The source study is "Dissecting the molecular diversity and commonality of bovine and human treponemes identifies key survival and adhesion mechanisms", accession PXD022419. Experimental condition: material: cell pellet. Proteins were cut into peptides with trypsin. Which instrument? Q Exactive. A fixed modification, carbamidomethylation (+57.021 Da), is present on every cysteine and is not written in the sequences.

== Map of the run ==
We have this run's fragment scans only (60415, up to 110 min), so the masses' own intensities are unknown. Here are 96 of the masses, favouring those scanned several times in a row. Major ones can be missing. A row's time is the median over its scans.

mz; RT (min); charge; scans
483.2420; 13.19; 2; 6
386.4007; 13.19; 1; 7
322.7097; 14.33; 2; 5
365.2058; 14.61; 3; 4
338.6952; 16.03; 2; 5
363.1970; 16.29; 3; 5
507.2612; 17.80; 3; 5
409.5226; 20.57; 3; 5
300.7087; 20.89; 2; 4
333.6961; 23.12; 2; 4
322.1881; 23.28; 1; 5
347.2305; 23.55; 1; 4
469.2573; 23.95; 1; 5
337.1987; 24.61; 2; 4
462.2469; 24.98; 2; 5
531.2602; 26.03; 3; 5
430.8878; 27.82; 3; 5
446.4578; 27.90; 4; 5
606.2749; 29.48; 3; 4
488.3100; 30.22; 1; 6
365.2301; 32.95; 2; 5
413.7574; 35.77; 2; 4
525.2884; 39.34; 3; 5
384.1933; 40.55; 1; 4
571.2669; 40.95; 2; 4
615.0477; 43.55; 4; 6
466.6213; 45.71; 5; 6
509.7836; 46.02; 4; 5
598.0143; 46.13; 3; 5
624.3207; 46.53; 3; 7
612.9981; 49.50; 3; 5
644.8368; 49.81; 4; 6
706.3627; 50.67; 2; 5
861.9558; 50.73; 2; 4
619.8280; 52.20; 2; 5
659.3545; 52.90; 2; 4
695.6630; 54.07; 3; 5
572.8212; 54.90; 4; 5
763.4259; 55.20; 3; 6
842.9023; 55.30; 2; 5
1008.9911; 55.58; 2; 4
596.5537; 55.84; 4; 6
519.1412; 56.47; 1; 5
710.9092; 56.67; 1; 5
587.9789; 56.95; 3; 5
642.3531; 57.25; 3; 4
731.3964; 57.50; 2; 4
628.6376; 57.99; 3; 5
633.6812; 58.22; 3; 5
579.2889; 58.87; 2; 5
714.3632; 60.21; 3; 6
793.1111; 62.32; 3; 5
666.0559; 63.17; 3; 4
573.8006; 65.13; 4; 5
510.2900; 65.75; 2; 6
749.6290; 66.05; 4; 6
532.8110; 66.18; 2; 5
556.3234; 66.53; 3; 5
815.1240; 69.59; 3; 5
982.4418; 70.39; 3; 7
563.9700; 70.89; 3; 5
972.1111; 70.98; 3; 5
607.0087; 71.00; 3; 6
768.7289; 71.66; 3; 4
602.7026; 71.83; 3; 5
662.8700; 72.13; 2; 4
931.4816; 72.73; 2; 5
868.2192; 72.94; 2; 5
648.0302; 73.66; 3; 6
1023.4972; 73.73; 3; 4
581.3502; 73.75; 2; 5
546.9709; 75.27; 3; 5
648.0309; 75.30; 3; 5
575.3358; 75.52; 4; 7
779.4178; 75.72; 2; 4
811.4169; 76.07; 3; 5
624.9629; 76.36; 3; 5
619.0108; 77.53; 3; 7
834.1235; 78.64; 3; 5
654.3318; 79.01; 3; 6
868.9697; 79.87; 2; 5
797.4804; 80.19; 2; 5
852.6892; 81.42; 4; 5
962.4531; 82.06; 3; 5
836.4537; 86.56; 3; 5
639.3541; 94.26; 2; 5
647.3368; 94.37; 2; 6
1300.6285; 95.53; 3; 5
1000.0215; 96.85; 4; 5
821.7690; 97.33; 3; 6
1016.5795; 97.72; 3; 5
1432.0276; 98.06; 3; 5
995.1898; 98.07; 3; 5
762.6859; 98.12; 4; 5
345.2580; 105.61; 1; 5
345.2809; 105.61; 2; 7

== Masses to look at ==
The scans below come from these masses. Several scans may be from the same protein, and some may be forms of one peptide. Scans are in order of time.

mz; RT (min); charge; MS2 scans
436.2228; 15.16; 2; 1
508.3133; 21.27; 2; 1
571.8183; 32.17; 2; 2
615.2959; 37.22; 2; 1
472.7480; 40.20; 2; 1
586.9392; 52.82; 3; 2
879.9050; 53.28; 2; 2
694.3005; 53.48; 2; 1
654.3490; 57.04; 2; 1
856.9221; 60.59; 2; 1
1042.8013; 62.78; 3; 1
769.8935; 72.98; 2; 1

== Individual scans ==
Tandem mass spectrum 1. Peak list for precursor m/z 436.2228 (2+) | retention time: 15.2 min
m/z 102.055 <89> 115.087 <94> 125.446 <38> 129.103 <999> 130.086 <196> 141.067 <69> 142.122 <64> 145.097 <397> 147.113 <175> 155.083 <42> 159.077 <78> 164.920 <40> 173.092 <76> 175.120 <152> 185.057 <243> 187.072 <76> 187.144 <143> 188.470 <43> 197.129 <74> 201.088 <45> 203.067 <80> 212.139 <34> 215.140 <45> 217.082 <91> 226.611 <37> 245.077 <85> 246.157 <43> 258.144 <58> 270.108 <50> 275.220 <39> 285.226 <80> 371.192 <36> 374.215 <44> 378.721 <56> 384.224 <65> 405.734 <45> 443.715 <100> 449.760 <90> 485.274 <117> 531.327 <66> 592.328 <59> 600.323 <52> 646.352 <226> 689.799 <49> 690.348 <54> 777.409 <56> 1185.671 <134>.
Fragment ions: no assignments
Top hit: unidentified

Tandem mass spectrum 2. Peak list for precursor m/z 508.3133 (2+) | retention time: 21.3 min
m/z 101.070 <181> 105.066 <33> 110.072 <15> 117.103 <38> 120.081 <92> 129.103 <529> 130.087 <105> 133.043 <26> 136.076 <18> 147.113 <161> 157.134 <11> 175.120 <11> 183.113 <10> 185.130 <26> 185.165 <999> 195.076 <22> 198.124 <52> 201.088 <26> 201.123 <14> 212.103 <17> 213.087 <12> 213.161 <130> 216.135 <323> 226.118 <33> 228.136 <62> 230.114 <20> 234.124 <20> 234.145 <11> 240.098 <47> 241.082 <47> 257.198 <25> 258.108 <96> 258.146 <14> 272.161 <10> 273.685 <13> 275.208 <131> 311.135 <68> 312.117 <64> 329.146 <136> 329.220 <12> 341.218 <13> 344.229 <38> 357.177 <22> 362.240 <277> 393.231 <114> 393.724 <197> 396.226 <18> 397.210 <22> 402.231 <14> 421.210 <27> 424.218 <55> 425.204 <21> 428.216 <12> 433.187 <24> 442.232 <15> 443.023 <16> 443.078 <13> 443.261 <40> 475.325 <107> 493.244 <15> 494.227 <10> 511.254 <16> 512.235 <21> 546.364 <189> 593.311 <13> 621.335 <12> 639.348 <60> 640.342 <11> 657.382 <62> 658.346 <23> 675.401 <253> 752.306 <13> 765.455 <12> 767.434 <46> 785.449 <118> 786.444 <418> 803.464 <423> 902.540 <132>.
Fragment ions:
| m/z | ion |
|---|---|
| 147.11 | y1 +K |
| 275.21 | y2 +K |
| 362.24 | y3 +S |
| 475.33 | y4 +L |
| 546.36 | y5 +A |
| 273.69 | y5 2+ |
| 675.40 | y6 +E |
| 803.46 | y7 +Q |
| 402.23 | y7 2+ |
| 902.54 | y8 +V |
| 213.16 | b2 +LV |
| 341.22 | b3 +Q |
| 129.10 | y1-H2O |
| 130.09 | y1-NH3 |
| 257.20 | y2-H2O |
| 344.23 | y3-H2O |
| 785.45 | y7-H2O |
| 786.44 | y7-NH3 |
| 393.23 | y7-H2O 2+ |
| 393.72 | y7-NH3 2+ |
| 443.26 | y8-NH3 2+ |
| 185.17 | a2 |
| 157.13 | int(AL-CO) |
| 183.11 | int(LS-H2O) |
| 185.13 | int(AL) |
| 198.12 | int(SK-H2O) |
| 201.09 | int(EA) |
| 201.12 | int(LS) |
| 216.14 | int(SK) |
| 228.14 | int(VQ) |
| 230.11 | int(QE-CO) |
| 240.10 | int(QE-H2O) |
| 258.11 | int(QE) |
| 272.16 | int(ALS) |
| 311.14 | int(QEA-H2O) |
| 329.15 | int(QEA) |
| 329.22 | int(LSK) |
| 357.18 | int(VQE) |
| 428.22 | int(VQEA) |
| 442.23 | int(QEAL) |
| 101.07 | immonium Q |
Top hit: LVQEALSKK (confidence 99%)
Protein: Proline--tRNA ligase (proS, A0A0B7H3D2, Treponema phagedenis)

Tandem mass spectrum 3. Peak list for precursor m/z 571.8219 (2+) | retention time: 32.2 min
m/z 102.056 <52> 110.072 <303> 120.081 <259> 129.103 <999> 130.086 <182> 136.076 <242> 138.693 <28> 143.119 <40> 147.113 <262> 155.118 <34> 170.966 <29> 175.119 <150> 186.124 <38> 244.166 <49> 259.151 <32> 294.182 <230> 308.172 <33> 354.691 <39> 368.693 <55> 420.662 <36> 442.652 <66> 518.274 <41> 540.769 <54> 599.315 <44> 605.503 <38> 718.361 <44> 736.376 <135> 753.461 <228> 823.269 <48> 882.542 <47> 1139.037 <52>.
Fragment ions:
| m/z | ion |
|---|---|
| 147.11 | y1 +K |
| 294.18 | y2 +F |
| 186.12 | b2 +KG |
| 599.32 | b6 |
| 736.38 | b7 +H |
| 368.69 | b7 2+ |
| 129.10 | y1-H2O |
| 130.09 | y1-NH3 |
| 718.36 | b7-H2O |
| 308.17 | int(LGH) |
| 102.06 | immonium E |
| 110.07 | immonium H |
| 120.08 | immonium F |
Top hit: KGNELGHIFK (confidence 99%)
Protein: Proline--tRNA ligase (proS, A0A0B7H3D2, Treponema phagedenis)

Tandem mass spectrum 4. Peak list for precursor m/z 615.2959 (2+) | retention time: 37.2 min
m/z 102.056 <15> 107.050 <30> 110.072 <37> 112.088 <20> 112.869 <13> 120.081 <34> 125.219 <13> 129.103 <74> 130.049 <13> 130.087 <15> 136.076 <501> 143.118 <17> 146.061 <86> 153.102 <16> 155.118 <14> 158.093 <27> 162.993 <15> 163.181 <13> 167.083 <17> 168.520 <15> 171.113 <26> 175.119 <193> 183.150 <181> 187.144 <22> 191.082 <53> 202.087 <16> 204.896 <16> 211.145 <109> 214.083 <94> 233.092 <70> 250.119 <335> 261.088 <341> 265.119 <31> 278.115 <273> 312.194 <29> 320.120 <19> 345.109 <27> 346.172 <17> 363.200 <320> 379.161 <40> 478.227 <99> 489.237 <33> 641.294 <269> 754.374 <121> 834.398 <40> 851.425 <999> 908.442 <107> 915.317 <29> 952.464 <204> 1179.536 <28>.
Fragment ions:
| m/z | ion |
|---|---|
| 175.12 | y1 +R |
| 363.20 | y3 +ST |
| 478.23 | y4 +D |
| 641.29 | y5 +Y |
| 754.37 | y6 +L |
| 851.43 | y7 +P |
| 952.46 | y8 +T |
| 278.12 | b2 +NY |
| 379.16 | b3 +T |
| 158.09 | y1-NH3 |
| 346.17 | y3-NH3 |
| 834.40 | y7-NH3 |
| 261.09 | b2-NH3 |
| 250.12 | a2 |
| 183.15 | int(PL-CO) |
| 211.15 | int(PL) |
| 265.12 | int(YT) |
| 312.19 | int(TPL) |
| 489.24 | int(PLYD) |
| 112.09 | immonium R-NH3 |
| 136.08 | immonium Y |
Top hit: NYTPLYDSTR (confidence 99%)
Protein: Uncharacterized protein (FUT82_10870, A0AAE6IUM6, Treponema phagedenis)

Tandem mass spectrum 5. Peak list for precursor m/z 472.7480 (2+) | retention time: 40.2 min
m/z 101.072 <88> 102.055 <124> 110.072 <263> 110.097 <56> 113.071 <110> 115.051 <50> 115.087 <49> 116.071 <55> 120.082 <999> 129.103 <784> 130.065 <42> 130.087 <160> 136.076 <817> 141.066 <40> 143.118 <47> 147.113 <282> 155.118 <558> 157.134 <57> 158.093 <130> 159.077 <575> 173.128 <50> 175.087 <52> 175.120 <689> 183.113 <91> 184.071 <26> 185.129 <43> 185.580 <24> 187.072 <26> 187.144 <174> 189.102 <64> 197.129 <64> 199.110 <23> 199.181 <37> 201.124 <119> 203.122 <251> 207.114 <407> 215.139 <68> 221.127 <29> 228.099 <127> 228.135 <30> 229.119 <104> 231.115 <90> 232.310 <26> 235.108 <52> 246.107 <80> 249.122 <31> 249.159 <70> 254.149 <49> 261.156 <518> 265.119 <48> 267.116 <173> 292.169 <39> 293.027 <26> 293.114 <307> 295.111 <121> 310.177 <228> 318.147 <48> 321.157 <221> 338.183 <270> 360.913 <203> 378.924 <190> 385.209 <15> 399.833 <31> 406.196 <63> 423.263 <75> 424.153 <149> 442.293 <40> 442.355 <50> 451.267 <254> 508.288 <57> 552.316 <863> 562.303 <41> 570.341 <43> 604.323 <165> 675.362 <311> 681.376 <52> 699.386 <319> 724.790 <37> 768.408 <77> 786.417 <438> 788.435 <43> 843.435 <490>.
Fragment ions:
| m/z | ion |
|---|---|
| 175.12 | y1 +R |
| 338.18 | y2 +Y |
| 451.27 | y3 +L |
| 552.32 | y4 +T |
| 699.39 | y5 +F |
| 786.42 | y6 +S |
| 843.44 | y7 +G |
| 159.08 | b2 +TG |
| 246.11 | b3 +S |
| 158.09 | y1-NH3 |
| 321.16 | y2-NH3 |
| 681.38 | y5-H2O |
| 768.41 | y6-H2O |
| 141.07 | b2-H2O |
| 228.10 | b3-H2O |
| 187.14 | int(TL-CO) |
| 197.13 | int(TL-H2O) |
| 207.11 | int(SF-CO) |
| 215.14 | int(TL) |
| 235.11 | int(SF) |
| 120.08 | immonium F |
| 136.08 | immonium Y |
Top hit: TGSFTLYR (confidence 99%)
Protein: Uncharacterized protein (FUT82_10870, A0AAE6IUM6, Treponema phagedenis)

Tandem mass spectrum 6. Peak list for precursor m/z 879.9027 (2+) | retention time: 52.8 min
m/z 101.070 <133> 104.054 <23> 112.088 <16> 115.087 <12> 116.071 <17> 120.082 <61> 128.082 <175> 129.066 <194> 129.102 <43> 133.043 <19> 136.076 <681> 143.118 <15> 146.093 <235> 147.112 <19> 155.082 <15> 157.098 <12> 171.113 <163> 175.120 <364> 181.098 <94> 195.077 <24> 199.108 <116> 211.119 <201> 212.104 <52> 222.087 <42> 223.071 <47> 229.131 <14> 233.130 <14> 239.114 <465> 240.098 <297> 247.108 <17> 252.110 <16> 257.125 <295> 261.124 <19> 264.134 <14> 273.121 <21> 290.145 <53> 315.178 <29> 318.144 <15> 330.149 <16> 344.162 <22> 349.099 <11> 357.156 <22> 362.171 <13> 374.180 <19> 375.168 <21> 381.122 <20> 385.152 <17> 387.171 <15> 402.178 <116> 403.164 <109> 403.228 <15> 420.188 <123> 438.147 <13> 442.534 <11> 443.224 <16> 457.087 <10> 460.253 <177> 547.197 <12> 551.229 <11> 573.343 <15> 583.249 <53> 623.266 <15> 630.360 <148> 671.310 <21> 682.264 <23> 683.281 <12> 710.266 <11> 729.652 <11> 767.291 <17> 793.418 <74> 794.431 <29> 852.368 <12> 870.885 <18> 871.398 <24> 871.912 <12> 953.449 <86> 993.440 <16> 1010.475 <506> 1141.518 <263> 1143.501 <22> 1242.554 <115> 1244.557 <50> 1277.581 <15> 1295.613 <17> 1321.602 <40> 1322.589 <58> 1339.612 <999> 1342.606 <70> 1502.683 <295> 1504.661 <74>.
Fragment ions:
| m/z | ion |
|---|---|
| 175.12 | y1 +R |
| 290.15 | y2 +D |
| 403.23 | y3 +I |
| 460.25 | y4 +G |
| 573.34 | y5 +I |
| 630.36 | y6 +G |
| 793.42 | y7 +Y |
| 953.45 | y8 +C |
| 1010.48 | y9 +G |
| 1141.52 | y10 +M |
| 1242.55 | y11 +T |
| 1339.61 | y12 +P |
| 1502.68 | y13 +Y |
| 257.13 | b2 +QQ |
| 420.19 | b3 +Y |
| 273.12 | y2-NH3 |
| 443.22 | y4-NH3 |
| 993.44 | y9-NH3 |
| 1321.60 | y12-H2O |
| 1322.59 | y12-NH3 |
| 239.11 | b2-H2O |
| 240.10 | b2-NH3 |
| 402.18 | b3-H2O |
| 403.16 | b3-NH3 |
| 101.07 | a1 |
| 229.13 | a2 |
| 870.89 | prec-H2O 2+ |
| 871.40 | prec-NH3 2+ |
| 143.12 | int(GI-CO) |
| 171.11 | int(GI) |
| 181.10 | int(PT-H2O) |
| 199.11 | int(PT) |
| 233.13 | int(YP-CO) |
| 261.12 | int(YP) |
| 330.15 | int(PTM) |
| 344.16 | int(YPT-H2O) |
| 349.10 | int(MGC) |
| 362.17 | int(YPT) |
| 381.12 | int(GCY) |
| 387.17 | int(PTMG) |
| 438.15 | int(GCYG) |
| 710.27 | int(PTMGCY) |
| 104.05 | immonium M |
| 112.09 | immonium R-NH3 |
| 133.04 | immonium C(cam) |
| 136.08 | immonium Y |
Top hit: QQYPTMGCYGIGIDR (confidence 99%)
Protein: Proline--tRNA ligase (proS, A0A0B7H3D2, Treponema phagedenis)

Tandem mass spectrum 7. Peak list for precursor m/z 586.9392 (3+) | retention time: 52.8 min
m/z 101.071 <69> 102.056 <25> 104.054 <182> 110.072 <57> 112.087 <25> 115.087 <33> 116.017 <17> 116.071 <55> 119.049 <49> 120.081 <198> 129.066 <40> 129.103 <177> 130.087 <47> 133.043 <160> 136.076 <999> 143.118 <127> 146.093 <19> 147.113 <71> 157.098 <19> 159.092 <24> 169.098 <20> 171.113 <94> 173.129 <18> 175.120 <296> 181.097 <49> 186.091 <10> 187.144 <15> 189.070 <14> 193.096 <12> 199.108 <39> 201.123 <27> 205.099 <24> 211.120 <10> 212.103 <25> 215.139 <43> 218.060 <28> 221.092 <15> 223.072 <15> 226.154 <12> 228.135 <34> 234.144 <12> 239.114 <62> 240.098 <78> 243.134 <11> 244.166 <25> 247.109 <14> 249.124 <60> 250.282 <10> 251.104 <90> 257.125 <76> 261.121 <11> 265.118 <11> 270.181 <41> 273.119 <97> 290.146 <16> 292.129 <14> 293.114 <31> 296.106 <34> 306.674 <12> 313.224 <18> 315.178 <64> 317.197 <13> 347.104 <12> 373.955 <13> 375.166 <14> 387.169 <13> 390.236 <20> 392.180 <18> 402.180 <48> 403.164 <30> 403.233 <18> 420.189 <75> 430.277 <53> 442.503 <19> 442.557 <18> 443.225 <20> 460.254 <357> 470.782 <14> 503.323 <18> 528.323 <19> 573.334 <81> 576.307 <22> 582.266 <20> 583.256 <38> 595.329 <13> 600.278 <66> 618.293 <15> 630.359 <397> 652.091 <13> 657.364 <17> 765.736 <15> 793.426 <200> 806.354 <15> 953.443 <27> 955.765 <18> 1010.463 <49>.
The same neutral mass as scan 6, at another charge and at about the same time. The peaks in common include that scan's y2, y3, y4, y5, y6, y7, y8 and y9.
Fragment ions:
| m/z | ion |
|---|---|
| 175.12 | y1 +R |
| 290.15 | y2 +D |
| 403.23 | y3 +I |
| 460.25 | y4 +G |
| 573.33 | y5 +I |
| 630.36 | y6 +G |
| 793.43 | y7 +Y |
| 953.44 | y8 +C |
| 1010.46 | y9 +G |
| 257.13 | b2 +QQ |
| 420.19 | b3 +Y |
| 618.29 | b5 +PT |
| 806.35 | b7 +MG |
| 273.12 | y2-NH3 |
| 443.23 | y4-NH3 |
| 306.67 | y6-H2O 2+ |
| 239.11 | b2-H2O |
| 240.10 | b2-NH3 |
| 402.18 | b3-H2O |
| 403.16 | b3-NH3 |
| 600.28 | b5-H2O |
| 101.07 | a1 |
| 143.12 | int(GI-CO) |
| 171.11 | int(GI) |
| 181.10 | int(PT-H2O) |
| 189.07 | int(MG) |
| 193.10 | int(YG-CO) |
| 199.11 | int(PT) |
| 218.06 | int(GC) |
| 221.09 | int(YG) |
| 228.14 | int(GIG) |
| 292.13 | int(QY) |
| 387.17 | int(PTMG) |
| 104.05 | immonium M |
| 112.09 | immonium R-NH3 |
| 133.04 | immonium C(cam) |
| 136.08 | immonium Y |
Top hit: QQYPTMGCYGIGIDR (confidence 99%)
Protein: Proline--tRNA ligase (proS, A0A0B7H3D2, Treponema phagedenis)

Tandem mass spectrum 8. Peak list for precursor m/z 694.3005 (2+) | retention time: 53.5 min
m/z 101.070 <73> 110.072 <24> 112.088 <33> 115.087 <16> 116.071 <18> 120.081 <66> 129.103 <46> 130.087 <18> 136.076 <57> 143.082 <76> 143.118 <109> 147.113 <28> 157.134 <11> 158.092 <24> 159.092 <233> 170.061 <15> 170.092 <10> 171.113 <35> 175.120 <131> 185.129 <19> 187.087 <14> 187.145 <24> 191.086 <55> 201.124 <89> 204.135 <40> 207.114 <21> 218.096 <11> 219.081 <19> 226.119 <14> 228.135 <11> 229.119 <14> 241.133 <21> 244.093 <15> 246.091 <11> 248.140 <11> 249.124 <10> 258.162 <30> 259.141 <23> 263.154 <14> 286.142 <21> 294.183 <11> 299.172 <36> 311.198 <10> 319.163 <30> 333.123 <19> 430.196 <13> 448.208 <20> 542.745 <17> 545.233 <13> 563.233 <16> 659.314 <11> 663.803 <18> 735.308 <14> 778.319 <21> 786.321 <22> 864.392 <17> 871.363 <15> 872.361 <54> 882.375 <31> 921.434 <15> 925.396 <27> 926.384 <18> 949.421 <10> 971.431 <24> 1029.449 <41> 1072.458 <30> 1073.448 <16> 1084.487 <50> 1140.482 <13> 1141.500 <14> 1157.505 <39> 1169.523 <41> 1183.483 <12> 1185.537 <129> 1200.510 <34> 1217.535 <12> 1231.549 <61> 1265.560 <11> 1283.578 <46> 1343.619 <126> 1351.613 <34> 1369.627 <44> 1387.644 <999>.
Fragment ions:
| m/z | ion |
|---|---|
| 147.11 | y1 +K |
| 204.14 | y2 +G |
| 319.16 | y3 +N[Deamidated] |
| 448.21 | y4 +E |
| 563.23 | y5 +D |
| 1169.52 | y10 |
| 219.08 | b2 +SM |
| 333.12 | b3 +N |
| 129.10 | y1-H2O |
| 130.09 | y1-NH3 |
| 430.20 | y4-H2O |
| 191.09 | a2 |
| 120.08 | immonium F |
Top hit: SMNMTFLDEN[Deamidated]GK (confidence 90%)
Protein: Proline--tRNA ligase (proS, A0A0B7H3D2, Treponema phagedenis)

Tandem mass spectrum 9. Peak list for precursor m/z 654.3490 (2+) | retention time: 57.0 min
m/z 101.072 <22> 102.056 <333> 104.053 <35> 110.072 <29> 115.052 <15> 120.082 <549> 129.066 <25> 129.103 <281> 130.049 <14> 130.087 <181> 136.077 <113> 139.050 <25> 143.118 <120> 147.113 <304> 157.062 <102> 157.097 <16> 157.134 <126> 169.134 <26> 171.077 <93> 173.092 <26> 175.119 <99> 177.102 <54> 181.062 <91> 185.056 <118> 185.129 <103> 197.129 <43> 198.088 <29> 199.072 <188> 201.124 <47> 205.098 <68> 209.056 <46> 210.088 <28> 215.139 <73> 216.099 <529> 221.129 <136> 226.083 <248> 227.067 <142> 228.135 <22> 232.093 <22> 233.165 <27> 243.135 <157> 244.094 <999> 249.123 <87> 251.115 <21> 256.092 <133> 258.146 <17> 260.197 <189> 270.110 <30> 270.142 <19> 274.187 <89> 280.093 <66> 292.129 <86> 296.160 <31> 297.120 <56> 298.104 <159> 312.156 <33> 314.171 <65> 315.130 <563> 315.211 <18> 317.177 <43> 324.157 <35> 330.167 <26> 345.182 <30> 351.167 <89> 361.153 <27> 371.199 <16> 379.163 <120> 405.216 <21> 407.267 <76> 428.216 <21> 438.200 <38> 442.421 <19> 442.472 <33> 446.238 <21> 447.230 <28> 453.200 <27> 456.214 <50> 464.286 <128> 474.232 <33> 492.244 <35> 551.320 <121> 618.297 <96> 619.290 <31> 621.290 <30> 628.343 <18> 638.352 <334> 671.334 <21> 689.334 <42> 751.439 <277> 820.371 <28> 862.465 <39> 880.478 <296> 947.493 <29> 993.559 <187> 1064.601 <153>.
Fragment ions:
| m/z | ion |
|---|---|
| 147.11 | y1 +K |
| 260.20 | y2 +L |
| 407.27 | y3 +F |
| 464.29 | y4 +G |
| 551.32 | y5 +S |
| 638.35 | y6 +S |
| 751.44 | y7 +L |
| 880.48 | y8 +E |
| 993.56 | y9 +L |
| 1064.60 | y10 +A |
| 244.09 | b2 +NE |
| 315.13 | b3 +A |
| 428.22 | b4 +L |
| 129.10 | y1-H2O |
| 130.09 | y1-NH3 |
| 862.47 | y8-H2O |
| 226.08 | b2-H2O |
| 227.07 | b2-NH3 |
| 297.12 | b3-H2O |
| 298.10 | b3-NH3 |
| 216.10 | a2 |
| 157.13 | int(AL-CO) |
| 177.10 | int(GF-CO) |
| 185.13 | int(AL) |
| 201.12 | int(LS) |
| 205.10 | int(GF) |
| 215.14 | int(LE-CO) |
| 232.09 | int(SSG) |
| 243.14 | int(LE) |
| 292.13 | int(SGF) |
| 296.16 | int(EAL-H2O) |
| 312.16 | int(ELS-H2O) |
| 314.17 | int(EAL) |
| 330.17 | int(ELS) |
| 379.16 | int(SSGF) |
| 405.22 | int(SGFL) |
| 102.06 | immonium E |
| 120.08 | immonium F |
Top hit: NEALELSSGFLK (confidence 99%)
Protein: Uncharacterized protein (FUT82_10870, A0AAE6IUM6, Treponema phagedenis)

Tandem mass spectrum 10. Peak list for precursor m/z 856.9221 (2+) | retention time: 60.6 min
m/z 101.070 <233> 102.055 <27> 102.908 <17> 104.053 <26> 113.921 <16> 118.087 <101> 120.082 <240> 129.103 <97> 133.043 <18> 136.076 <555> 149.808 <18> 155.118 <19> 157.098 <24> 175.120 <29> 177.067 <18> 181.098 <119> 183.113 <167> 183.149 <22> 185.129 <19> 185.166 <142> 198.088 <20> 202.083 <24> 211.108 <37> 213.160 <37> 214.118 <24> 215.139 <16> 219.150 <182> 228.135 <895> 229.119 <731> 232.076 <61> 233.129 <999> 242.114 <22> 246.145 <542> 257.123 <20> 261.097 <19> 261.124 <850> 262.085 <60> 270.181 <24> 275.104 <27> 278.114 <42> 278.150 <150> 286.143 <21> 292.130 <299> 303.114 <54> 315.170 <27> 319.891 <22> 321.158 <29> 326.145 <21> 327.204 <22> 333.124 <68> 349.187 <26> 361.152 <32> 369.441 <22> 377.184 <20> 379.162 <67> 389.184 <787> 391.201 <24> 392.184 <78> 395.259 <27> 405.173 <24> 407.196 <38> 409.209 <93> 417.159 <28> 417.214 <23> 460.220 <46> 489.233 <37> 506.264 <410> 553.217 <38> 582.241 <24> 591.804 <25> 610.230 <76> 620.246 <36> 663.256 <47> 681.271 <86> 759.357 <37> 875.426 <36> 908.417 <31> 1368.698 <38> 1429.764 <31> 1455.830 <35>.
Fragment ions: no assignments
Top hit: unassigned

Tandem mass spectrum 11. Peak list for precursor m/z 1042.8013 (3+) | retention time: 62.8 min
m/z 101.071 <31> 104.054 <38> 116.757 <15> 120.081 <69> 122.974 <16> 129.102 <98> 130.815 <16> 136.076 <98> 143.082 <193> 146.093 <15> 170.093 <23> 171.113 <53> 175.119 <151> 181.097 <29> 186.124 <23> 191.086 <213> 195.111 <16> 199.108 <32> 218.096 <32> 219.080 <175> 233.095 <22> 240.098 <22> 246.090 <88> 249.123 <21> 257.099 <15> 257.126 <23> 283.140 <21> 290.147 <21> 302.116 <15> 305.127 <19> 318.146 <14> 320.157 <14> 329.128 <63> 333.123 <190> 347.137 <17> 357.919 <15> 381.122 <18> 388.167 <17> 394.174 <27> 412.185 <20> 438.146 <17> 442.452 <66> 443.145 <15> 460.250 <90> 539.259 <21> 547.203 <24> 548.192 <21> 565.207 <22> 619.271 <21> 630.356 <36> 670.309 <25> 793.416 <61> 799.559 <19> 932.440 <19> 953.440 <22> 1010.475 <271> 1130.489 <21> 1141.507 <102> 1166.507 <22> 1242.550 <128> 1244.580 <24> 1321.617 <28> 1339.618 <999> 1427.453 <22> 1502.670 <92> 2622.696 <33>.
Against scan 7, this peptide measures about 1367.59 Da heavier. The peaks in common include scan 7's y1, y2, y4, y6, y7, y8 and y9.
Fragment ions:
| m/z | ion |
|---|---|
| 175.12 | y1 +R |
| 290.15 | y2 +D |
| 460.25 | y4 +GI |
| 630.36 | y6 +GI |
| 793.42 | y7 +Y |
| 953.44 | y8 +C |
| 1010.48 | y9 +G |
| 1141.51 | y10 +M |
| 1242.55 | y11 +T |
| 1339.62 | y12 +P |
| 670.31 | y12 2+ |
| 1502.67 | y13 +Y |
| 219.08 | b2 +SM |
| 333.12 | b3 +N |
| 565.21 | b5 +MT |
| 1321.62 | y12-H2O |
| 547.20 | b5-H2O |
| 548.19 | b5-NH3 |
| 191.09 | a2 |
| 305.13 | a3 |
| 171.11 | int(GI) |
| 181.10 | int(PT-H2O) |
| 186.12 | int(GK) |
| 199.11 | int(PT) |
| 218.10 | int(MN-CO) |
| 233.10 | int(MT) |
| 246.09 | int(MN) |
| 249.12 | int(TF) |
| 257.13 | int(QQ) |
| 329.13 | int(NMT-H2O) |
| 347.14 | int(NMT) |
| 381.12 | int(GCY) |
| 438.15 | int(GCYG) |
| 101.07 | immonium Q |
| 104.05 | immonium M |
| 120.08 | immonium F |
| 136.08 | immonium Y |
Top hit: SMNMTFLDENGKQQYPTMGCYGIGIDR (confidence 99%)
Protein: Proline--tRNA ligase (proS, A0A0B7H3D2, Treponema phagedenis)

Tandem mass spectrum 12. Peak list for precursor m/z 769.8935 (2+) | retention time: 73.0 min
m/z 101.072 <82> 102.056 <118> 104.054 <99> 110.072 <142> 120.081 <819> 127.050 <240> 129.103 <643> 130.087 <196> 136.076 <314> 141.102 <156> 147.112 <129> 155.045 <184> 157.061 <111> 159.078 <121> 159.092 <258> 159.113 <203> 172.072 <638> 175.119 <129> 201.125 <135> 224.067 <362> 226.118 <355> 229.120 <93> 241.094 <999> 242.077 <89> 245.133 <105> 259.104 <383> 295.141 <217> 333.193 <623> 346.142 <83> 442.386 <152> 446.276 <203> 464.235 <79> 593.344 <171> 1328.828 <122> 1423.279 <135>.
Fragment ions:
| m/z | ion |
|---|---|
| 147.11 | y1 +K |
| 333.19 | y2 +W |
| 446.28 | y3 +I |
| 593.34 | y4 +F |
| 172.07 | b2 +GN |
| 259.10 | b3 +S |
| 129.10 | y1-H2O |
| 130.09 | y1-NH3 |
| 155.05 | b2-NH3 |
| 241.09 | b3-H2O |
| 242.08 | b3-NH3 |
| 245.13 | int(ML) |
| 104.05 | immonium M |
| 120.08 | immonium F |
| 159.09 | immonium W |
Top hit: GNSVSDAAMLFIWK (confidence 85%)
Protein: Uncharacterized protein (FUT82_10870, A0AAE6IUM6, Treponema phagedenis)

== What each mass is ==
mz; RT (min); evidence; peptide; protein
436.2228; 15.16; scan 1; not assigned; -
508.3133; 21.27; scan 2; LVQEALSKK; proS
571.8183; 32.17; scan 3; KGNELGHIFK; proS
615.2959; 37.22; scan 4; NYTPLYDSTR; Uncharacterized protein (A0AAE6IUM6)
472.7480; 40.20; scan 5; TGSFTLYR; Uncharacterized protein (A0AAE6IUM6)
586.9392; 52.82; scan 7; QQYPTMGCYGIGIDR; proS
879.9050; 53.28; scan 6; QQYPTMGCYGIGIDR; proS
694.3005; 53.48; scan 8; SMNMTFLDEN[Deamidated]GK; proS
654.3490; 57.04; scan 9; NEALELSSGFLK; Uncharacterized protein (A0AAE6IUM6)
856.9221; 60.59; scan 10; not assigned; -
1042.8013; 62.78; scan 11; SMNMTFLDENGKQQYPTMGCYGIGIDR; proS
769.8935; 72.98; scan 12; GNSVSDAAMLFIWK; Uncharacterized protein (A0AAE6IUM6)

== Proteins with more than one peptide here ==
- Scans 2, 3, 6, 7, 8 and 11: 5 peptides of Proline--tRNA ligase (proS, A0A0B7H3D2, Treponema phagedenis). These scans cover residues 410-419, 427-453 and 568-576 of its 576 residues.
- Scans 4, 5, 9 and 12: 4 peptides of Uncharacterized protein (FUT82_10870, A0AAE6IUM6, Treponema phagedenis). These scans cover residues 25-36, 43-50, 57-66 and 239-252 of its 340 residues.